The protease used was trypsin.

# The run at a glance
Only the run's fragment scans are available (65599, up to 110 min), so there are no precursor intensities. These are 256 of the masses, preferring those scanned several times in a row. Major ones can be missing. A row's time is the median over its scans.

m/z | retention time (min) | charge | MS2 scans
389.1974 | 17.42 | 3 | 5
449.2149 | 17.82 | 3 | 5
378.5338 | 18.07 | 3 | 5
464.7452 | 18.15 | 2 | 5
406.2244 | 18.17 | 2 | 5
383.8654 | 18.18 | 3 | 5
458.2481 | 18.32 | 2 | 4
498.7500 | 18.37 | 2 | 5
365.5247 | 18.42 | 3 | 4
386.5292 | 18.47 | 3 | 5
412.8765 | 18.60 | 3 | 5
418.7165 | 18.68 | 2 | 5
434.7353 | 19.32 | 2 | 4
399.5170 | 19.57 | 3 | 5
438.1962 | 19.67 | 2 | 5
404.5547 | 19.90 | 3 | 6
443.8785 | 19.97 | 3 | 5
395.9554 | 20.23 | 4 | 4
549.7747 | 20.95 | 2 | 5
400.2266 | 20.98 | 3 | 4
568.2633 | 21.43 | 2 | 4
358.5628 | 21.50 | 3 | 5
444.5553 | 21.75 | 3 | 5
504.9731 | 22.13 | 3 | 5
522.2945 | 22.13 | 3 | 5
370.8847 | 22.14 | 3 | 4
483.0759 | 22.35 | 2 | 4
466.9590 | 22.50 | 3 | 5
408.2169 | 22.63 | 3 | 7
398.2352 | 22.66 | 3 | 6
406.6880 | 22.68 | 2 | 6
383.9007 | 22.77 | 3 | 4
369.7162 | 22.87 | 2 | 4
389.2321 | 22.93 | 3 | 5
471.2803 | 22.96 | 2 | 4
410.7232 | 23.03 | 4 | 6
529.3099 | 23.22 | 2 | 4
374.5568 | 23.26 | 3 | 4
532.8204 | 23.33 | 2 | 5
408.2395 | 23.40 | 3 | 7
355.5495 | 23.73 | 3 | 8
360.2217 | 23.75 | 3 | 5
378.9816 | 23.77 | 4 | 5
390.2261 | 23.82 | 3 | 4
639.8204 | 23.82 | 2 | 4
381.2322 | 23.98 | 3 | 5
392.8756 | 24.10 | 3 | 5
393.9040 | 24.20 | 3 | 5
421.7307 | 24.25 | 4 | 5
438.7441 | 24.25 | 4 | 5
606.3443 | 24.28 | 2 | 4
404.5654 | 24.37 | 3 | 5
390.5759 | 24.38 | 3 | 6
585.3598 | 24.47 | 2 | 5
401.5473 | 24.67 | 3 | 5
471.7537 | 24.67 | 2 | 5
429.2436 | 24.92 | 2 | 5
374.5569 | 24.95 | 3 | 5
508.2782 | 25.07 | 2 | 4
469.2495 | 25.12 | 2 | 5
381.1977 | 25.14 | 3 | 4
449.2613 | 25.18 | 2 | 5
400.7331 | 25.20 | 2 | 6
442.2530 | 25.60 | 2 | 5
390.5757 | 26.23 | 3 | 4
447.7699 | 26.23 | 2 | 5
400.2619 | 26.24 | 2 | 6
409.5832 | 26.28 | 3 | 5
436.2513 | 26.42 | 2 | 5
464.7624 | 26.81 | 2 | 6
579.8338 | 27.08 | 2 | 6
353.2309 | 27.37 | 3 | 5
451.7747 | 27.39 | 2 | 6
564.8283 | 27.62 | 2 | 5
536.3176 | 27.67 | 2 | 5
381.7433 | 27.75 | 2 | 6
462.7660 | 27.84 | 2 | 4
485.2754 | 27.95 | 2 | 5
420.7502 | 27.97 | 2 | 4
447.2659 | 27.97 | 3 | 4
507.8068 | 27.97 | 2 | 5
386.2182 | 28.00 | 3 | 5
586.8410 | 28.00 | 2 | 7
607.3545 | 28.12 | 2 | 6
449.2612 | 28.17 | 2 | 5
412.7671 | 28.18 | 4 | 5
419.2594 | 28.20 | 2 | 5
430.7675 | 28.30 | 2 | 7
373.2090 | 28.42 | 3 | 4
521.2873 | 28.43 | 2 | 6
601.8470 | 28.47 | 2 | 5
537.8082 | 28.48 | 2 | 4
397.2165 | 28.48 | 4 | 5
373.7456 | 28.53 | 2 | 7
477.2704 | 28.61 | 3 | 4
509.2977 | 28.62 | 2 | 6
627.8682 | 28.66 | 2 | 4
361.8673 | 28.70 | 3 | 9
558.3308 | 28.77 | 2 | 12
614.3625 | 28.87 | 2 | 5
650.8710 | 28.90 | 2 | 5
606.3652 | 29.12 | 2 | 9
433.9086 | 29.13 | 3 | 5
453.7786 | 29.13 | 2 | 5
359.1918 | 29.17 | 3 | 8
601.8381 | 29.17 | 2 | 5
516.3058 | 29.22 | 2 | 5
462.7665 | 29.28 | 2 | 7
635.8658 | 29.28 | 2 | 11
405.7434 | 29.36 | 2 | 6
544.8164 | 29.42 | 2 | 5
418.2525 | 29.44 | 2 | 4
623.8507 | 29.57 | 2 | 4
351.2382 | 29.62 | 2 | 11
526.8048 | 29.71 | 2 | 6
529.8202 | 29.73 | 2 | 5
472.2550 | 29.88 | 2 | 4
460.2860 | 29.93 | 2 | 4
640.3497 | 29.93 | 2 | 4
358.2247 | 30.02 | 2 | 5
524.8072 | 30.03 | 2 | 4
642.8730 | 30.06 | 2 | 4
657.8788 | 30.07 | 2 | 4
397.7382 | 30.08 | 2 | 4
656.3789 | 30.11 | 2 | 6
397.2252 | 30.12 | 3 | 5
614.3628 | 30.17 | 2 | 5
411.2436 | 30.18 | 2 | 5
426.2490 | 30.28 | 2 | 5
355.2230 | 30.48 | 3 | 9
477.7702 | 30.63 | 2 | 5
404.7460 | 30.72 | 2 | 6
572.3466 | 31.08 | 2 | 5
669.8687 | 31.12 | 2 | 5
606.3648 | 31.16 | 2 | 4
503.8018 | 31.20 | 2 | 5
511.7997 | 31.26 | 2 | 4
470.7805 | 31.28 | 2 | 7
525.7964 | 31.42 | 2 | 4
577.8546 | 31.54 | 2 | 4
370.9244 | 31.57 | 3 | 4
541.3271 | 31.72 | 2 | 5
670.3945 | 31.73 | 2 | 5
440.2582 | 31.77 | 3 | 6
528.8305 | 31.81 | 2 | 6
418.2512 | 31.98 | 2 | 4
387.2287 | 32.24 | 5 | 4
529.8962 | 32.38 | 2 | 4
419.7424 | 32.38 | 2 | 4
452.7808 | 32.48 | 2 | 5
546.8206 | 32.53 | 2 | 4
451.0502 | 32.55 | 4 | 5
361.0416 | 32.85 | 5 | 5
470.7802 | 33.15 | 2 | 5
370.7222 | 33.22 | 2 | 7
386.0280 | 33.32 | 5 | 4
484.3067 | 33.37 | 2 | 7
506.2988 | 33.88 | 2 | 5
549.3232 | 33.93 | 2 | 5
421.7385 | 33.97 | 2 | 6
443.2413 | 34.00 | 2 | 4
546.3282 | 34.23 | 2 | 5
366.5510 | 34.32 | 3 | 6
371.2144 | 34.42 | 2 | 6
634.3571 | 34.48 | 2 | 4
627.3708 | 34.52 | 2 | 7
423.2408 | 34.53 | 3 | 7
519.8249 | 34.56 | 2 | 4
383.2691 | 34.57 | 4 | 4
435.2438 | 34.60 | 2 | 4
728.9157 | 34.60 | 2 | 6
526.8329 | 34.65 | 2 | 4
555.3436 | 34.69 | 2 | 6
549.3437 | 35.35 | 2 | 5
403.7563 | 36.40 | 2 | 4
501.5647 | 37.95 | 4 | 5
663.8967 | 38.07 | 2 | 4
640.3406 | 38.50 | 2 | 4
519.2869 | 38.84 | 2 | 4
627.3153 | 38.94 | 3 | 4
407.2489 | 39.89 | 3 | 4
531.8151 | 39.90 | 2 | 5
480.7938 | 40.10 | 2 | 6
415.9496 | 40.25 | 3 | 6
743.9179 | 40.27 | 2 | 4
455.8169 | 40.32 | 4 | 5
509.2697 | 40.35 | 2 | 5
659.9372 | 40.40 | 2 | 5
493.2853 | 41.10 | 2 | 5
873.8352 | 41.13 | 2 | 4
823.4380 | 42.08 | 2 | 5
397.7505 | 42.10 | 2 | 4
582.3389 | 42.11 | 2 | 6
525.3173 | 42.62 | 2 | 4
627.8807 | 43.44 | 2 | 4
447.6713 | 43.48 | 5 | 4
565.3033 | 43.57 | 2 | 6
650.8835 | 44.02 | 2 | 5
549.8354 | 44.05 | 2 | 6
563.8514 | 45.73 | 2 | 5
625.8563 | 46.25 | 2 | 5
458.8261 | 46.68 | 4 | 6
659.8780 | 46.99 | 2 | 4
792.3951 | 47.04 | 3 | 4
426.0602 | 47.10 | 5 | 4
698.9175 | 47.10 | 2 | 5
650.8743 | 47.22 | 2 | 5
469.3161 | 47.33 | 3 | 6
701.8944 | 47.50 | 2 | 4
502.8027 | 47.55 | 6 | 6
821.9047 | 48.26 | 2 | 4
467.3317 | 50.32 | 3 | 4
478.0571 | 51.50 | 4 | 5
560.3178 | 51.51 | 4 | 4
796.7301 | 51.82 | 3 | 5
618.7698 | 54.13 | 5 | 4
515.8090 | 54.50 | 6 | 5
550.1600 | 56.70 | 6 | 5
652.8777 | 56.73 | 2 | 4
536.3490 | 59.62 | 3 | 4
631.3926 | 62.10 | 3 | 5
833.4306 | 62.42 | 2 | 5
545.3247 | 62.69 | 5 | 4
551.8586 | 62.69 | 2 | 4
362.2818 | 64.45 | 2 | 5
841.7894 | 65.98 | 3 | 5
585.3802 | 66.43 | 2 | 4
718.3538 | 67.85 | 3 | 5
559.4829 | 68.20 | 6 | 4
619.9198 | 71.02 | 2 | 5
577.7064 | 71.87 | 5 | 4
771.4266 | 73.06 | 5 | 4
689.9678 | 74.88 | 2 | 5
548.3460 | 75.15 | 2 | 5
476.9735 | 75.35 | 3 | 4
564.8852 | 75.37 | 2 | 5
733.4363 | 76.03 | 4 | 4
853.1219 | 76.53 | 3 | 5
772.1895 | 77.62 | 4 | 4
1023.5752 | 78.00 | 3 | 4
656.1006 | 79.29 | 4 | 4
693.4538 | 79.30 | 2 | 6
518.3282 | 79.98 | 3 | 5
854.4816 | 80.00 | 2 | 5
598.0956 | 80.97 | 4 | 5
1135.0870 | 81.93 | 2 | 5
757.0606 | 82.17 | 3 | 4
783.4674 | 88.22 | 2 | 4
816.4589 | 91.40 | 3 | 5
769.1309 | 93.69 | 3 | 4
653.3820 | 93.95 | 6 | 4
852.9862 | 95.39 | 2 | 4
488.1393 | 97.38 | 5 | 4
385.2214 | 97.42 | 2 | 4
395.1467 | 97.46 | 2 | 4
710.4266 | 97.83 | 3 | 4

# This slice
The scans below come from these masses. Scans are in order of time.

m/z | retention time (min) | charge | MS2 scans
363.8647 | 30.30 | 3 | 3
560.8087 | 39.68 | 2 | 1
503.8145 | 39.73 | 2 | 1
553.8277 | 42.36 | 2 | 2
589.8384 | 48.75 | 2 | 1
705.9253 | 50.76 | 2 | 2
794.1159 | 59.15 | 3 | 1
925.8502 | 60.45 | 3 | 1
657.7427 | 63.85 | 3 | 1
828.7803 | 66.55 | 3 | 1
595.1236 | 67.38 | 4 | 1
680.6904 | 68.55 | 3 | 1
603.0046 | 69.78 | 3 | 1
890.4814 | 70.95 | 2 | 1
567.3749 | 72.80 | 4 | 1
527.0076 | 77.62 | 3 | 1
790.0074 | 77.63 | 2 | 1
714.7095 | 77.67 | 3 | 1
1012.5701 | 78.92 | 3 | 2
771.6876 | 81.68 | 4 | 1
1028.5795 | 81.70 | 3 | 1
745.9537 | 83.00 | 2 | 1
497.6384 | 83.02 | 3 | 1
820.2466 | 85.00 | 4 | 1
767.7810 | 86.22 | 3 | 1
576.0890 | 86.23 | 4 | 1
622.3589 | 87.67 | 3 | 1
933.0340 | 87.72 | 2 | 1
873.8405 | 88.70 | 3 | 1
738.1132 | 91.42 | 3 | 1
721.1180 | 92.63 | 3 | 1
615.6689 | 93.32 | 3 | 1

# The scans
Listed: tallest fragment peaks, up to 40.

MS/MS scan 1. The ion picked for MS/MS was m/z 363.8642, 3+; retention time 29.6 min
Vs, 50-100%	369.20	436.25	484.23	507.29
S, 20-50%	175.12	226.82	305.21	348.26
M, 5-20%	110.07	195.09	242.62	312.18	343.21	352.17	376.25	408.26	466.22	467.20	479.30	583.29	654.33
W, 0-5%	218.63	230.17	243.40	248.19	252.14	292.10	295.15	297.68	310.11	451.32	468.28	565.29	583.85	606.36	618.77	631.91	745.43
Top candidate: [TMTpro]-MAVN[Deamidated]GHR (0.99)
Peak annotations: 110.07 (immonium H); 175.12 (y1); 195.09 (int GH); 242.62 (y4++); 295.15 (y2-NH3); 305.21 (cleaved tag); 310.11 (int N[Deamidated]GH); 312.18 (y2); 352.17 (y3-NH3); 369.20 (y3); 408.26 (a1); 436.25 (b1); 466.22 (y4-H2O); 467.20 (y4-NH3); 479.30 (a2); 484.23 (y4); 507.29 (b2); 583.29 (y5); 606.36 (b3); 654.33 (y6)

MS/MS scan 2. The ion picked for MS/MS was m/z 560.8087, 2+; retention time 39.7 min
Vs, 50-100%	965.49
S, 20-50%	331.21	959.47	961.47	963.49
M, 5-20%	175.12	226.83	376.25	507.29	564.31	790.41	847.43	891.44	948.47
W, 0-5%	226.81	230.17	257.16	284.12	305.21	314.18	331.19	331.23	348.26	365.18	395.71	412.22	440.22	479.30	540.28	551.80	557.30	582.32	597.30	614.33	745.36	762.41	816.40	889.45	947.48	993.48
Top candidate: [TMTpro]-AMGPEGVR (0.99)
Peak annotations: 175.12 (y1); 257.16 (y2-NH3); 284.12 (int GPE); 305.21 (cleaved tag); 314.18 (y3-NH3); 331.21 (y3); 348.26 (a1); 376.25 (b1); 479.30 (a2); 507.29 (b2); 540.28 (y5-NH3); 551.80 (precursor-H2O++); 557.30 (y5); 564.31 (b3); 597.30 (y6-NH3); 614.33 (y6); 745.36 (y7); 762.41 (a5); 790.41 (b5); 847.43 (b6)

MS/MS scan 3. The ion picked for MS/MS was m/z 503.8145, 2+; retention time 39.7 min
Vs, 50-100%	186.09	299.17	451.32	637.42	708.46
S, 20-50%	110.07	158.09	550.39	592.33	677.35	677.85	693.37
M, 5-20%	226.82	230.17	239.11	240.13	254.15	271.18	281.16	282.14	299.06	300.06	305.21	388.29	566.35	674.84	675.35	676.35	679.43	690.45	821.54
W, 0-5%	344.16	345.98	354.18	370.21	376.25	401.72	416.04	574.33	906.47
Top candidate: NAIASVK[TMTpro] (0.99)
Peak annotations: 158.09 (a2); 186.09 (b2); 271.18 (a3); 281.16 (b3-H2O); 282.14 (b3-NH3); 299.17 (b3); 305.21 (cleaved tag); 370.21 (b4); 451.32 (y1); 550.39 (y2); 637.42 (y3); 690.45 (y4-H2O); 708.46 (y4); 821.54 (y5)

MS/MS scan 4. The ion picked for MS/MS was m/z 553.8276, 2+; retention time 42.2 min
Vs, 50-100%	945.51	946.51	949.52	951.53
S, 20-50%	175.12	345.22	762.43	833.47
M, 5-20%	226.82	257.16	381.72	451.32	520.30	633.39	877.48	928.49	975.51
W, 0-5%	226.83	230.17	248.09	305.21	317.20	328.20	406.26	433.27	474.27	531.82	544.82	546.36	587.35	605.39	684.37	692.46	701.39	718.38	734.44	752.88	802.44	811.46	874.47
Top candidate: [TMTpro]-TNLEAVR (0.99)
Peak annotations: 175.12 (y1); 257.16 (y2-NH3); 305.21 (cleaved tag); 328.20 (y3-NH3); 345.22 (y3); 406.26 (b1); 474.27 (y4); 520.30 (b2); 544.82 (precursor-H2O++); 587.35 (y5); 605.39 (a3); 633.39 (b3); 684.37 (y6-NH3); 701.39 (y6); 734.44 (a4); 762.43 (b4); 833.47 (b5)

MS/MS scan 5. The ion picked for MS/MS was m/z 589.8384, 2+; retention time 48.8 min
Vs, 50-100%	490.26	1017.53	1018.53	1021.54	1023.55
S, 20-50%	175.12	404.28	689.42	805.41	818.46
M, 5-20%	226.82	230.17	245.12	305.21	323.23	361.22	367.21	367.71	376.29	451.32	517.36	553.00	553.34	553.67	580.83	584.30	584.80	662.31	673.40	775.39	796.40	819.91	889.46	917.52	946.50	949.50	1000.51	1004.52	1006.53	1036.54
Top candidate: [TMTpro]-VLGDEVSR (0.99)
Peak annotations: 175.12 (y1); 245.12 (y2-NH3); 305.21 (cleaved tag); 361.22 (y3); 376.29 (a1); 404.28 (b1); 490.26 (y4); 517.36 (b2); 580.83 (precursor-H2O++); 662.31 (y6); 689.42 (b4); 775.39 (y7); 818.46 (b5); 917.52 (b6)

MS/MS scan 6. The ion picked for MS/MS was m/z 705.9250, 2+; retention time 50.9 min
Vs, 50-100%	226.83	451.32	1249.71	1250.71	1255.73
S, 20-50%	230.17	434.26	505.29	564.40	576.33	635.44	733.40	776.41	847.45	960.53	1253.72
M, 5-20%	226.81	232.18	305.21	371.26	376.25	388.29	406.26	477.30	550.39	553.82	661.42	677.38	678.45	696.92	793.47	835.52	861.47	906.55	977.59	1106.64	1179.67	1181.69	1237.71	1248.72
Top candidate: [TMTpro]-EAAEAALK[TMTpro] (0.95)
Peak annotations: 305.21 (cleaved tag); 406.26 (a1); 434.26 (b1); 451.32 (y1); 477.30 (a2); 505.29 (b2); 564.40 (y2); 576.33 (b3); 635.44 (y3); 696.92 (precursor-H2O++); 776.41 (b5); 835.52 (y5); 847.45 (b6); 906.55 (y6); 960.53 (b7); 977.59 (y7)

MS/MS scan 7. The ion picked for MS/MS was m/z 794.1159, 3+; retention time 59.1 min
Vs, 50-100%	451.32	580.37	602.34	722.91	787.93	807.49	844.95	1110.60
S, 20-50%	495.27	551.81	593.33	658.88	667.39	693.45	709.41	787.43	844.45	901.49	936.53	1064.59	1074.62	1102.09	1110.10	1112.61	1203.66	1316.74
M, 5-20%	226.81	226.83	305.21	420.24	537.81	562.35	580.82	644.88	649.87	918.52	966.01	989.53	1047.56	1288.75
Top candidate: [TMTpro]-DRPSGTAITLQENLEK[TMTpro] (0.99)
Peak annotations: 305.21 (cleaved tag); 420.24 (b1); 451.32 (y1); 495.27 (b7++); 551.81 (b8++); 562.35 (y2-H2O); 580.37 (y2); 580.82 (y7-NH3++); 593.33 (b9-H2O++); 602.34 (b9++); 649.87 (b10-H2O++); 658.88 (b10++); 693.45 (y3); 722.91 (b11++); 787.43 (b12++); 787.93 (b12++ iso1); 807.49 (y4); 844.45 (b13++); 844.95 (b13++ iso1); 918.52 (y5-H2O); 936.53 (y5); 989.53 (b7); 1047.56 (y6-NH3); 1064.59 (y6); 1203.66 (b9); 1288.75 (a10); 1316.74 (b10)

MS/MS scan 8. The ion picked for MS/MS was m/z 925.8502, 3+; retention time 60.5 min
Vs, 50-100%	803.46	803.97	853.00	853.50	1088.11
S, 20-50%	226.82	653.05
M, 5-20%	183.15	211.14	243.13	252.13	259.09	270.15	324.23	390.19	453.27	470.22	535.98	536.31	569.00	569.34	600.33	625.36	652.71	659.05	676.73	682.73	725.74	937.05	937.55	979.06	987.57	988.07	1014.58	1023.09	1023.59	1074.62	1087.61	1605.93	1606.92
Top candidate: [TMTpro]-RK[TMTpro]AEAPSAADVPATAEPIIEE via the M+2 peak (0.85)
Peak annotations: 252.13 (int PAT-H2O); 259.09 (y2-H2O); 270.15 (int PAT); 324.23 (int PII); 390.19 (y3); 453.27 (int EPII); 470.22 (int PATAE); 600.33 (y5); 803.46 (b10++); 803.97 (b10++ iso1); 853.00 (b11++); 853.50 (b11++ iso1); 937.05 (b13++); 937.55 (b13++ iso1); 979.06 (b14-NH3++); 987.57 (b14++); 988.07 (b14++ iso1); 1014.58 (b15-NH3++); 1023.09 (b15++); 1023.59 (b15++ iso1); 1087.61 (b16++); 1088.11 (b16++ iso1); 1605.93 (b10); 1606.92 (b10 iso1)

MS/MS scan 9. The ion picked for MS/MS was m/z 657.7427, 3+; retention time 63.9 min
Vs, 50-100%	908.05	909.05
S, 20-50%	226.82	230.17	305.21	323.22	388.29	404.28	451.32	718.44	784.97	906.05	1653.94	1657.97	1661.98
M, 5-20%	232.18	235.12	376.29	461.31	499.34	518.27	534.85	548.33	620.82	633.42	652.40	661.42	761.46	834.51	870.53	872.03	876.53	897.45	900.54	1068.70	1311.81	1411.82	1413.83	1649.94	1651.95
Top candidate: none found

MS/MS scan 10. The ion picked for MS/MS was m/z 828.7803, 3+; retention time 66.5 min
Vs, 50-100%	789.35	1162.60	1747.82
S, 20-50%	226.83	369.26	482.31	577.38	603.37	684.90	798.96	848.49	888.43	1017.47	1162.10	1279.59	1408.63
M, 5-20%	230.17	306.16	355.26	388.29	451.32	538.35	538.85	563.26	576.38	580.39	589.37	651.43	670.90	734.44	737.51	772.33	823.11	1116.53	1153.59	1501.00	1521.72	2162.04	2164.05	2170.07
Top candidate: [TMTpro]-K[TMTpro]PEIEYVEVPEQEMR (0.99)
Peak annotations: 306.16 (y2); 369.26 (b1++); 482.31 (b3++); 538.85 (b4++); 563.26 (y4); 603.37 (b5++); 684.90 (b6++); 734.44 (b7++); 737.51 (b1); 772.33 (y6-NH3); 789.35 (y6); 798.96 (b8++); 823.11 (precursor-NH3+++); 848.49 (b9++); 888.43 (y7); 1017.47 (y8); 1116.53 (y9); 1279.59 (y10); 1408.63 (y11); 1521.72 (y12); 1747.82 (y14)

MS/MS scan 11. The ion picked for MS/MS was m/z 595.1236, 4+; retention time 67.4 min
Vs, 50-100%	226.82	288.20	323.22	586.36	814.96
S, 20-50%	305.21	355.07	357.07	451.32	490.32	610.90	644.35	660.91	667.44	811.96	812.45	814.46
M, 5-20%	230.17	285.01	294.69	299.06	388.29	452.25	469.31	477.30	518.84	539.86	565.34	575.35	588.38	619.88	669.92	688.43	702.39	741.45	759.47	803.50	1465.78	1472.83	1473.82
Top candidate: [TMTpro]-LGK[TMTpro]ELALQSGLAHK[TMTpro] (0.90)
Peak annotations: 294.69 (y2++); 305.21 (cleaved tag); 451.32 (y1); 518.84 (b4++); 588.38 (y2); 610.90 (b6++); 667.44 (b7++); 803.50 (b10++)

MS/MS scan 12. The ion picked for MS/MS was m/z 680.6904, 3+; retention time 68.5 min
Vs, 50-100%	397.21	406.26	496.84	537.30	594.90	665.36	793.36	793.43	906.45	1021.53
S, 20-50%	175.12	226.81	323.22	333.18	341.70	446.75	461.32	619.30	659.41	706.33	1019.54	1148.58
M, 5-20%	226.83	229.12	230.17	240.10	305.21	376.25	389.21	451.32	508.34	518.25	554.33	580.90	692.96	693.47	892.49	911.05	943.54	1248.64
Top candidate: [TMTpro]-TMQQVEILSSTEVDR (0.99)
Peak annotations: 175.12 (y1); 229.12 (int VE); 305.21 (cleaved tag); 389.21 (y3); 406.26 (b1); 518.25 (y4); 537.30 (b2); 619.30 (y5); 665.36 (b3); 706.33 (y6); 793.36 (y7); 793.43 (b4); 892.49 (b5); 906.45 (y8); 1019.54 (y9); 1021.53 (b6); 1148.58 (y10)

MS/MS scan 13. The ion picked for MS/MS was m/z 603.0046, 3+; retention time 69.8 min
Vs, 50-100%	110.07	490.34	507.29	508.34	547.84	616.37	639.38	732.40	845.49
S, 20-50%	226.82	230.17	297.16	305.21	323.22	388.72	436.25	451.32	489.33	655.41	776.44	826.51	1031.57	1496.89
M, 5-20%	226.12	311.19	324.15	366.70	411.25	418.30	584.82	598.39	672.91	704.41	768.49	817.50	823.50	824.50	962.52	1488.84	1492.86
Top candidate: [TMTpro]-MAPQIWHMGK[TMTpro] (0.99)
Peak annotations: 110.07 (immonium H); 226.12 (int PQ); 297.16 (int APQ); 305.21 (cleaved tag); 324.15 (int WH); 388.72 (y4++); 436.25 (b1); 451.32 (y1); 507.29 (b2); 508.34 (y2); 584.82 (b7++); 639.38 (y3); 704.41 (a4); 732.40 (b4); 776.44 (y4); 817.50 (a5); 845.49 (b5); 962.52 (y5); 1031.57 (b6)

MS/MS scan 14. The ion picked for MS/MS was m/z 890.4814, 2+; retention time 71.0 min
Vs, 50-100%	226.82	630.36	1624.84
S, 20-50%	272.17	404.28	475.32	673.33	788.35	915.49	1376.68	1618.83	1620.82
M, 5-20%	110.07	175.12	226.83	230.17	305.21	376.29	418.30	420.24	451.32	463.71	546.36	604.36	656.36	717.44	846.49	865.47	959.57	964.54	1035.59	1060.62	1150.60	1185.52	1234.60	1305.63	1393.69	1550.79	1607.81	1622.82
Top candidate: [TMTpro]-VAAGFDVADNEIVR (0.99)
Peak annotations: 175.12 (y1); 305.21 (cleaved tag); 376.29 (a1); 404.28 (b1); 475.32 (b2); 546.36 (b3); 630.36 (y5); 865.47 (b6); 915.49 (y8); 964.54 (b7); 1035.59 (b8); 1150.60 (b9); 1234.60 (y11); 1305.63 (y12); 1376.68 (y13); 1393.69 (b11)

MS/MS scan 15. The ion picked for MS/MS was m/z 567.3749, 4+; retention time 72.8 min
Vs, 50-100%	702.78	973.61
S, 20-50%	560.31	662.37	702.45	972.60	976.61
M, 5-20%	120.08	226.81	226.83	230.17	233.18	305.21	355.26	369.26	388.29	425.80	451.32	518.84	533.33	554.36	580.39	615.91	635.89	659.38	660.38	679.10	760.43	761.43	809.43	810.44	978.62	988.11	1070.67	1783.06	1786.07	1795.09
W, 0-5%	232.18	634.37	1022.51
Top candidate: [TMTpro]-K[TMTpro]LWAYIK[TMTpro]K[TMTpro] (0.90)
Peak annotations: 305.21 (cleaved tag); 369.26 (b1++); 425.80 (b2++); 451.32 (y1); 518.84 (b3++); 554.36 (b4++); 580.39 (y4++); 615.91 (y5++); 635.89 (b5++)

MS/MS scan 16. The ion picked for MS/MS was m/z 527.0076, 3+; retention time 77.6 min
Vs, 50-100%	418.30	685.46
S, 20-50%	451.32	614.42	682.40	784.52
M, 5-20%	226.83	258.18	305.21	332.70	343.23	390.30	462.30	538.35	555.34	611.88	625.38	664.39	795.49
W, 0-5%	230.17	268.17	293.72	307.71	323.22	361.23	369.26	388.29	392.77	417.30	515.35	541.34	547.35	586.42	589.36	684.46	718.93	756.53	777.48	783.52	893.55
Top candidate: [TMTpro]-LPVAVLGSSK[TMTpro] (0.99)
Peak annotations: 268.17 (int PVA); 305.21 (cleaved tag); 332.70 (y4-H2O++); 390.30 (a1); 418.30 (b1); 451.32 (y1); 515.35 (b2); 538.35 (y2); 586.42 (a3); 614.42 (b3); 625.38 (y3); 664.39 (y4-H2O); 682.40 (y4); 685.46 (b4); 756.53 (a5); 777.48 (y5-H2O); 784.52 (b5); 795.49 (y5)

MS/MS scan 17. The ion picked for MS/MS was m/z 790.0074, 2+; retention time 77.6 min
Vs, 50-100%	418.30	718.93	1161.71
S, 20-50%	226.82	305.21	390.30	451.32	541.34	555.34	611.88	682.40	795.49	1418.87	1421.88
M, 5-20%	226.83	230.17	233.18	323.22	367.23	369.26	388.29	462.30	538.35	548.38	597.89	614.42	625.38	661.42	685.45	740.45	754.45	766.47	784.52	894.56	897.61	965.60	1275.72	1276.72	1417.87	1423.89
Same neutral mass as scan 16, at another charge and at about the same time. The peaks in common include that scan's b3, b4, b5, y1, y2, y3, y4 and y5.
Top candidate: [TMTpro]-LPVAVLGSSK[TMTpro] (0.99)
Peak annotations: 305.21 (cleaved tag); 367.23 (int PVAV); 390.30 (a1); 418.30 (b1); 451.32 (y1); 538.35 (y2); 614.42 (b3); 625.38 (y3); 682.40 (y4); 685.45 (b4); 784.52 (b5); 795.49 (y5); 894.56 (y6); 897.61 (b6); 965.60 (y7); 1161.71 (y9)

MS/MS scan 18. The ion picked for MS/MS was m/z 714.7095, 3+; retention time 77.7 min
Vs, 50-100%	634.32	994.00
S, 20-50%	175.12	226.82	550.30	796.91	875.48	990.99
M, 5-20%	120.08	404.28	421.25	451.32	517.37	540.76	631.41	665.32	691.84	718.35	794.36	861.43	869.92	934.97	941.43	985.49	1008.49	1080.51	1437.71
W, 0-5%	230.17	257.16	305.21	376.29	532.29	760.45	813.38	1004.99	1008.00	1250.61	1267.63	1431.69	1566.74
Top candidate: [TMTpro]-VLNEDGLRFEDEFVR (0.99)
Peak annotations: 120.08 (immonium F); 175.12 (y1); 257.16 (y2-NH3); 305.21 (cleaved tag); 376.29 (a1); 404.28 (b1); 421.25 (y3); 517.37 (b2); 532.29 (y4-H2O); 540.76 (y8-NH3++); 550.30 (y4); 631.41 (b3); 634.32 (y10++); 665.32 (y5); 691.84 (y11++); 760.45 (b4); 794.36 (y6); 796.91 (b11++); 813.38 (y13++); 861.43 (b12++); 869.92 (y14++); 875.48 (b5); 934.97 (b13++); 941.43 (y7); 1080.51 (y8-NH3); 1250.61 (y10-NH3)

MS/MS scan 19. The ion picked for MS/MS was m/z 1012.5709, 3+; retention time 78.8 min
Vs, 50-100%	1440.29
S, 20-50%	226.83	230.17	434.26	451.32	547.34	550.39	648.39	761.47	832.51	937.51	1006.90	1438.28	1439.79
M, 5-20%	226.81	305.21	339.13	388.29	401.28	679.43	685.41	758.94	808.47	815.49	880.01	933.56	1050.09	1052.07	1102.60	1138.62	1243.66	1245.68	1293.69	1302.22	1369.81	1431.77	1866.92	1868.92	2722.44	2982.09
Top candidate: [TMTpro]-ELTLATSQEELFK[TMTpro]EEEVK[TMTpro] (0.99)
Peak annotations: 305.21 (cleaved tag); 434.26 (b1); 451.32 (y1); 547.34 (b2); 550.39 (y2); 648.39 (b3); 679.43 (y3); 685.41 (y6++); 758.94 (y7++); 761.47 (b4); 808.47 (y4); 815.49 (y8++); 832.51 (b5); 880.01 (y9++); 933.56 (b6); 937.51 (y5); 1050.09 (b13++); 1052.07 (y12++); 1102.60 (y13++); 1243.66 (b16++); 1369.81 (y6)

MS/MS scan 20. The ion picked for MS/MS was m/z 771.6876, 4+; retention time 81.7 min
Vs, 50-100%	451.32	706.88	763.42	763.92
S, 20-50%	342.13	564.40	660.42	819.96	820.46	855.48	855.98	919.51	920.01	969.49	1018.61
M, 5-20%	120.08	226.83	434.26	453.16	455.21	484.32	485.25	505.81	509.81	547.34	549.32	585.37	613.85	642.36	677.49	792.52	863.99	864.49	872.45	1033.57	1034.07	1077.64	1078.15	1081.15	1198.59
Top candidate: [TMTpro]-SDK[TMTpro]ASEGELLAQVEPEDLIK[TMTpro] (0.99)
Peak annotations: 342.13 (int PED); 451.32 (y1); 455.21 (int VEPE); 505.81 (b4++); 509.81 (y6++); 549.32 (b5++); 564.40 (y2); 613.85 (b6++); 642.36 (b7++); 677.49 (y3); 706.88 (b8++); 763.42 (b9++); 763.92 (b9++ iso1); 792.52 (y4); 819.96 (b10++); 820.46 (b10++ iso1); 855.48 (b11++); 855.98 (b11++ iso1); 919.51 (b12++); 920.01 (b12++ iso1); 1018.61 (y6); 1033.57 (b14++); 1034.07 (b14++ iso1)

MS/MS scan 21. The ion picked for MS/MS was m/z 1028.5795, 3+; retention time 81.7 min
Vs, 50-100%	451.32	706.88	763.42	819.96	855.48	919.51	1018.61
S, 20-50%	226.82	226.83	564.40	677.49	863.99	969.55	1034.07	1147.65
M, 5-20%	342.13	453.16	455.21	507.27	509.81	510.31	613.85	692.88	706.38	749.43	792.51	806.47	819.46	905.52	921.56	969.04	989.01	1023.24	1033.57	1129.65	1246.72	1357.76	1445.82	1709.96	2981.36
Same neutral mass as scan 20, at another charge and at about the same time. The peaks in common include that scan's b12++, b14++, y1, y2, y3, y4, y6 and y6++.
Top candidate: [TMTpro]-SDK[TMTpro]ASEGELLAQVEPEDLIK[TMTpro] (0.99)
Peak annotations: 342.13 (int PED); 451.32 (y1); 455.21 (int VEPE); 507.27 (b2); 509.81 (y6++); 510.31 (y6++ iso1); 564.40 (y2); 613.85 (b6++); 677.49 (y3); 706.88 (b8++); 763.42 (b9++); 792.51 (y4); 819.96 (b10++); 855.48 (b11++); 919.51 (b12++); 921.56 (y5); 969.04 (b13++); 969.55 (b13++ iso1); 1018.61 (y6); 1033.57 (b14++); 1034.07 (b14++ iso1); 1129.65 (y7-H2O); 1147.65 (y7); 1246.72 (y8); 1357.76 (y9-NH3); 1445.82 (y10); 1709.96 (b11)

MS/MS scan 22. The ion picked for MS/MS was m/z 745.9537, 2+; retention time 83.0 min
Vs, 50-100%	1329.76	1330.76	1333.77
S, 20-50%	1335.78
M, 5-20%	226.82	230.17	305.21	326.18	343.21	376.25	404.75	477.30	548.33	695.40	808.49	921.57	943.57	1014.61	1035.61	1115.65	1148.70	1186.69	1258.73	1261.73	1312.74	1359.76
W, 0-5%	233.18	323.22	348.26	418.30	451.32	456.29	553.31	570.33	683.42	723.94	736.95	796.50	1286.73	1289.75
Top candidate: [TMTpro]-ATAFLLNIPAR (0.99)
Peak annotations: 305.21 (cleaved tag); 326.18 (y3-NH3); 343.21 (y3); 348.26 (a1); 376.25 (b1); 456.29 (y4); 477.30 (b2); 548.33 (b3); 553.31 (y5-NH3); 570.33 (y5); 683.42 (y6); 695.40 (b4); 736.95 (precursor-H2O++); 796.50 (y7); 808.49 (b5); 921.57 (b6); 943.57 (y8); 1014.61 (y9); 1035.61 (b7); 1115.65 (y10); 1148.70 (b8)

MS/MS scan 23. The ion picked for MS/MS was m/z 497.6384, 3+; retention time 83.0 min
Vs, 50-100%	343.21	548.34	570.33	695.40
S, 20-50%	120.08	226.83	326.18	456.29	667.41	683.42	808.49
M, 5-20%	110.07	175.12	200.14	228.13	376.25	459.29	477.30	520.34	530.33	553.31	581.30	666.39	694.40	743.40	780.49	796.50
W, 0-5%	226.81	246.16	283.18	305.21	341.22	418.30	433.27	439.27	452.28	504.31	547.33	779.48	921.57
Same neutral mass as scan 22, at another charge and at about the same time. Shared peaks include that scan's b4, b5, b6, y3, y4, y5, y6 and y7.
Top candidate: [TMTpro]-ATAFLLNIPAR (0.99)
Peak annotations: 120.08 (immonium F); 175.12 (y1); 200.14 (int LN-CO); 228.13 (int LN); 246.16 (y2); 305.21 (cleaved tag); 326.18 (y3-NH3); 341.22 (int LLN); 343.21 (y3); 376.25 (b1); 439.27 (y4-NH3); 456.29 (y4); 459.29 (b2-H2O); 477.30 (b2); 520.34 (a3); 530.33 (b3-H2O); 548.34 (b3); 553.31 (y5-NH3); 570.33 (y5); 666.39 (y6-NH3); 667.41 (a4); 683.42 (y6); 695.40 (b4); 779.48 (y7-NH3); 780.49 (a5); 796.50 (y7); 808.49 (b5); 921.57 (b6)

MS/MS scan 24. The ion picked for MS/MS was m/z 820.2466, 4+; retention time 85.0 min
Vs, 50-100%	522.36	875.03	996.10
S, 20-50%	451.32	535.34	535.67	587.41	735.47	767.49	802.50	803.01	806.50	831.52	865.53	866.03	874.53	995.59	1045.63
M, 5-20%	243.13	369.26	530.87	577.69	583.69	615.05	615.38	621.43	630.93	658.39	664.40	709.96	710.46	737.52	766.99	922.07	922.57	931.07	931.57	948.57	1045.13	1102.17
Top candidate: [TMTpro]-K[TMTpro]PLIISGTNAGSLEVIQAAANVAK[TMTpro] (0.99)
Peak annotations: 243.13 (int LE); 369.26 (b1++); 451.32 (y1); 522.36 (y2); 530.87 (b4++); 587.41 (b5++); 621.43 (y3); 630.93 (b6++); 709.96 (b8++); 710.46 (b8++ iso1); 735.47 (y4); 737.52 (b1); 766.99 (b9++); 767.49 (b9++ iso1); 802.50 (b10++); 803.01 (b10++ iso1); 806.50 (y5); 865.53 (b12-H2O++); 866.03 (b12-H2O++ iso1); 874.53 (b12++); 875.03 (b12++ iso1); 922.07 (b13-H2O++); 922.57 (b13-NH3++); 931.07 (b13++); 931.57 (b13++ iso1); 948.57 (y7); 995.59 (b14++); 996.10 (b14++ iso1); 1045.13 (b15++); 1045.63 (b15++ iso1)

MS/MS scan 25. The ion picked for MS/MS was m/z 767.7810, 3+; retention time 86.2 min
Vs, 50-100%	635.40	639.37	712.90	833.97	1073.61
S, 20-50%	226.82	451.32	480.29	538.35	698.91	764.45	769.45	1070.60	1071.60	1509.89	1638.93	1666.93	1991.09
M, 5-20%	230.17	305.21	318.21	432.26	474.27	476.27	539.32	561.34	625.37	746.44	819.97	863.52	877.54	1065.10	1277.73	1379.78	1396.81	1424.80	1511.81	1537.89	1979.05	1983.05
Top candidate: [TMTpro]-TVRPMFLQFIEPSK[TMTpro] (0.90)
Peak annotations: 305.21 (cleaved tag); 318.21 (y3++); 451.32 (y1); 538.35 (y2); 635.40 (y3); 639.37 (b8++); 712.90 (b9++); 746.44 (y4-H2O); 764.45 (y4); 769.45 (b10++); 833.97 (b11++); 877.54 (y5); 1277.73 (b8); 1396.81 (a9); 1424.80 (b9); 1509.89 (a10); 1537.89 (b10); 1638.93 (a11); 1666.93 (b11)

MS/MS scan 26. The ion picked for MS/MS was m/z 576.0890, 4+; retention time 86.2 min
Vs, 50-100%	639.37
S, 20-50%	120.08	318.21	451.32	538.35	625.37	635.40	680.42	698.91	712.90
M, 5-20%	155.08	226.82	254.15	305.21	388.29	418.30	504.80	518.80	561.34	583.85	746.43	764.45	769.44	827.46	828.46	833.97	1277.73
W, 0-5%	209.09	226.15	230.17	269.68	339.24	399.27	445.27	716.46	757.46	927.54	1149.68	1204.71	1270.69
Same neutral mass as scan 25, at another charge and at about the same time. The peaks in common include scan 25's b9++, b10++, b11++, y1, y2, y3, y3++ and y4.
Top candidate: [TMTpro]-TVRPMFLQFIEPSK[TMTpro] (0.99)
Peak annotations: 120.08 (immonium F); 269.68 (y2++); 305.21 (cleaved tag); 318.21 (y3++); 445.27 (b5++); 451.32 (y1); 518.80 (b6++); 538.35 (y2); 635.40 (y3); 639.37 (b8++); 712.90 (b9++); 746.43 (y4-H2O); 764.45 (y4); 769.44 (b10++); 833.97 (b11++); 1149.68 (b7); 1277.73 (b8)

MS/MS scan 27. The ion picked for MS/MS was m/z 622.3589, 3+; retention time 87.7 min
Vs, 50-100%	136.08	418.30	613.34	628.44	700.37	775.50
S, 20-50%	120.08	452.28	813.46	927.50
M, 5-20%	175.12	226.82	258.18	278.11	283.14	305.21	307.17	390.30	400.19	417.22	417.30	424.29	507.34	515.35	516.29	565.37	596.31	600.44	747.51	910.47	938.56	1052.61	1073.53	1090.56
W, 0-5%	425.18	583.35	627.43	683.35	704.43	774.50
Top candidate: [TMTpro]-LPLFYNLSPVNQR (0.99)
Peak annotations: 120.08 (immonium F); 136.08 (immonium Y); 175.12 (y1); 278.11 (int YN); 305.21 (cleaved tag); 307.17 (y5++); 390.30 (a1); 400.19 (y3-NH3); 417.22 (y3); 418.30 (b1); 425.18 (int FYN); 515.35 (b2); 516.29 (y4); 596.31 (y5-NH3); 600.44 (a3); 613.34 (y5); 628.44 (b3); 683.35 (y6-NH3); 700.37 (y6); 747.51 (a4); 775.50 (b4); 813.46 (y7); 910.47 (y8-NH3); 927.50 (y8); 938.56 (b5); 1052.61 (b6); 1073.53 (y9-NH3); 1090.56 (y9)

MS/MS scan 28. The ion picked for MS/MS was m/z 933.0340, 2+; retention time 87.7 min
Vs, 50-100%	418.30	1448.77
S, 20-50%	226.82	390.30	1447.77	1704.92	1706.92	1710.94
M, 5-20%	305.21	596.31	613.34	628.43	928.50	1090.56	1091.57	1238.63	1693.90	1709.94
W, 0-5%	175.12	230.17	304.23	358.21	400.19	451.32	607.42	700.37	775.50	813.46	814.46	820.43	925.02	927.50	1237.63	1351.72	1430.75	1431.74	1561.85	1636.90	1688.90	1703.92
The same neutral mass as scan 27, in a different charge state and at about the same time. Shared peaks include scan 27's b3, b4, y1, y5, y6, y7, y8 and y9.
Top candidate: [TMTpro]-LPLFYNLSPVNQR (0.99)
Peak annotations: 175.12 (y1); 305.21 (cleaved tag); 358.21 (int PLF); 390.30 (a1); 400.19 (y3-NH3); 418.30 (b1); 596.31 (y5-NH3); 613.34 (y5); 628.43 (b3); 700.37 (y6); 775.50 (b4); 813.46 (y7); 927.50 (y8); 1090.56 (y9); 1237.63 (y10); 1430.75 (y12-NH3); 1431.74 (y12-NH3 iso1); 1447.77 (y12)

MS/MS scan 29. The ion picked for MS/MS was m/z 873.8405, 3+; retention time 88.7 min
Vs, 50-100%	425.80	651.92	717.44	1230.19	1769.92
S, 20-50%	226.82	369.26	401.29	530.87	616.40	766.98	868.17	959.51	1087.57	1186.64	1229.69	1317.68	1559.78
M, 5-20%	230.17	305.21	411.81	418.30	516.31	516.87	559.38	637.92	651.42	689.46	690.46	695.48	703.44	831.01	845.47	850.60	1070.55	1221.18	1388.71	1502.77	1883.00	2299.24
Top candidate: [TMTpro]-K[TMTpro]LPLGNAMVQNSLEDLLR (0.60) or [TMTpro]-K[TMTpro]LPLGNAMVQNTLDDLLR (0.35)
Peak annotations for the leading candidate: 305.21 (cleaved tag); 369.26 (b1++); 401.29 (y3); 425.80 (b2++); 516.31 (y4); 530.87 (b4++); 559.38 (b5++); 616.40 (b6++); 651.92 (b7++); 717.44 (b8++); 766.98 (b9++); 831.01 (b10++); 845.47 (y7); 850.60 (b2); 868.17 (precursor-NH3+++); 959.51 (y8); 1070.55 (y9-NH3); 1087.57 (y9); 1186.64 (y10); 1317.68 (y11); 1388.71 (y12); 1559.78 (y14); 1769.92 (y16); 1883.00 (y17)

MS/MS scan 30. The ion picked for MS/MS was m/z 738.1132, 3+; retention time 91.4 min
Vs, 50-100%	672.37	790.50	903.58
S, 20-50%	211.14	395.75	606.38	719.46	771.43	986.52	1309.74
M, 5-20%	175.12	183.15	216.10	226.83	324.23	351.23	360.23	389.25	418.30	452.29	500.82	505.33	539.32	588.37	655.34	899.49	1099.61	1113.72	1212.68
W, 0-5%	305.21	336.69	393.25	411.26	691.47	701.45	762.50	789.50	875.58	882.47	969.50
Top candidate: [TMTpro]-LSTLALPLISQVPGETLR (0.99)
Peak annotations: 175.12 (y1); 183.15 (int LP-CO); 211.14 (int LP); 216.10 (int SQ); 305.21 (cleaved tag); 324.23 (int LPL); 336.69 (y6++); 389.25 (y3); 411.26 (int PLIS); 418.30 (b1); 505.33 (b2); 539.32 (int PLISQ); 588.37 (b3-H2O); 606.38 (b3); 655.34 (y6-NH3); 672.37 (y6); 691.47 (a4); 701.45 (b4-H2O); 719.46 (b4); 762.50 (a5); 771.43 (y7); 790.50 (b5); 875.58 (a6); 882.47 (y8-NH3); 899.49 (y8); 903.58 (b6); 969.50 (y9-NH3); 986.52 (y9); 1099.61 (y10); 1113.72 (b8); 1212.68 (y11); 1309.74 (y12)

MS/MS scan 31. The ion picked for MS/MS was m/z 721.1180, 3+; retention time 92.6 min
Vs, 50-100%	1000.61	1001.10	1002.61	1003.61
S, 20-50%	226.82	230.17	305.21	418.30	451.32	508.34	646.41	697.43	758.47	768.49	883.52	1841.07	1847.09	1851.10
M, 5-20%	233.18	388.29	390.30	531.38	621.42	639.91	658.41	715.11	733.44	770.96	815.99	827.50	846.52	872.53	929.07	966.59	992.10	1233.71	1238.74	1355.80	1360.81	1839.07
Top candidate: [TMTpro]-ILDSIK[TMTpro]DFLGK[TMTpro] (0.99)
Peak annotations: 305.21 (cleaved tag); 390.30 (a1); 418.30 (b1); 451.32 (y1); 508.34 (y2); 531.38 (b2); 621.42 (y3); 639.91 (b6++); 646.41 (b3); 658.41 (y6++); 697.43 (b7++); 715.11 (precursor-H2O+++); 733.44 (b4); 758.47 (y8++); 768.49 (y4); 770.96 (b8++); 815.99 (y9++); 827.50 (b9++); 846.52 (b5); 872.53 (y10++); 883.52 (y5)

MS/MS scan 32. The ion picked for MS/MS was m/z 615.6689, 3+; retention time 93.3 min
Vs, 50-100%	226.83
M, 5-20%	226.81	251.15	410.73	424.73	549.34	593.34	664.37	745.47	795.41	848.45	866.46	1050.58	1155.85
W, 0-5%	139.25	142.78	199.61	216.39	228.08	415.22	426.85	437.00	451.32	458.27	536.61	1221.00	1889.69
Top candidate: [TMTpro]-MLDTTLAMATVAFR (0.90)
Peak annotations: 424.73 (y8-H2O++); 549.34 (b2); 593.34 (y5); 664.37 (b3); 795.41 (y7); 848.45 (b5-H2O); 866.46 (b5); 1050.58 (b7)

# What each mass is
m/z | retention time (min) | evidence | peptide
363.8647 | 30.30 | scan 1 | [TMTpro]-MAVN[Deamidated]GHR
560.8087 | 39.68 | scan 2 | [TMTpro]-AMGPEGVR
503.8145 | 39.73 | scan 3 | NAIASVK[TMTpro]
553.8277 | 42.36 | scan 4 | [TMTpro]-TNLEAVR
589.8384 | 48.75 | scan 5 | [TMTpro]-VLGDEVSR
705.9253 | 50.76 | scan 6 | [TMTpro]-EAAEAALK[TMTpro]
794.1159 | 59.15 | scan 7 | [TMTpro]-DRPSGTAITLQENLEK[TMTpro]
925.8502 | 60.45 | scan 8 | [TMTpro]-RK[TMTpro]AEAPSAADVPATAEPIIEE via the M+2 peak
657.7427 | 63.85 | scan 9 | unknown
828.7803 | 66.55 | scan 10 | [TMTpro]-K[TMTpro]PEIEYVEVPEQEMR
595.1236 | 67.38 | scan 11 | [TMTpro]-LGK[TMTpro]ELALQSGLAHK[TMTpro]
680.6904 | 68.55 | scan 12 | [TMTpro]-TMQQVEILSSTEVDR
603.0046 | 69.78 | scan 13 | [TMTpro]-MAPQIWHMGK[TMTpro]
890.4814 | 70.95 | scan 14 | [TMTpro]-VAAGFDVADNEIVR
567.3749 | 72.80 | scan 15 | [TMTpro]-K[TMTpro]LWAYIK[TMTpro]K[TMTpro]
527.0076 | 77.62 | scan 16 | [TMTpro]-LPVAVLGSSK[TMTpro]
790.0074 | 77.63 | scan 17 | [TMTpro]-LPVAVLGSSK[TMTpro]
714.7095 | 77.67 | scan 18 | [TMTpro]-VLNEDGLRFEDEFVR
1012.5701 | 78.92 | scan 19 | [TMTpro]-ELTLATSQEELFK[TMTpro]EEEVK[TMTpro]
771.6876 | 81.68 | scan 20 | [TMTpro]-SDK[TMTpro]ASEGELLAQVEPEDLIK[TMTpro]
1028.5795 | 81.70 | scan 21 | [TMTpro]-SDK[TMTpro]ASEGELLAQVEPEDLIK[TMTpro]
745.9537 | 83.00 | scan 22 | [TMTpro]-ATAFLLNIPAR
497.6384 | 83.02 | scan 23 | [TMTpro]-ATAFLLNIPAR
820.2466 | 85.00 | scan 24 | [TMTpro]-K[TMTpro]PLIISGTNAGSLEVIQAAANVAK[TMTpro]
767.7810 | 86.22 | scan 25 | [TMTpro]-TVRPMFLQFIEPSK[TMTpro]
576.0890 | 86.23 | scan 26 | [TMTpro]-TVRPMFLQFIEPSK[TMTpro]
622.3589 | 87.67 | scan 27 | [TMTpro]-LPLFYNLSPVNQR
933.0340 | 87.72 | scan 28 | [TMTpro]-LPLFYNLSPVNQR
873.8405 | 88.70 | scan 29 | [TMTpro]-K[TMTpro]LPLGNAMVQNSLEDLLR (uncertain)
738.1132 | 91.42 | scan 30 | [TMTpro]-LSTLALPLISQVPGETLR
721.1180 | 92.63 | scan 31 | [TMTpro]-ILDSIK[TMTpro]DFLGK[TMTpro]
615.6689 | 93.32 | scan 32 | [TMTpro]-MLDTTLAMATVAFR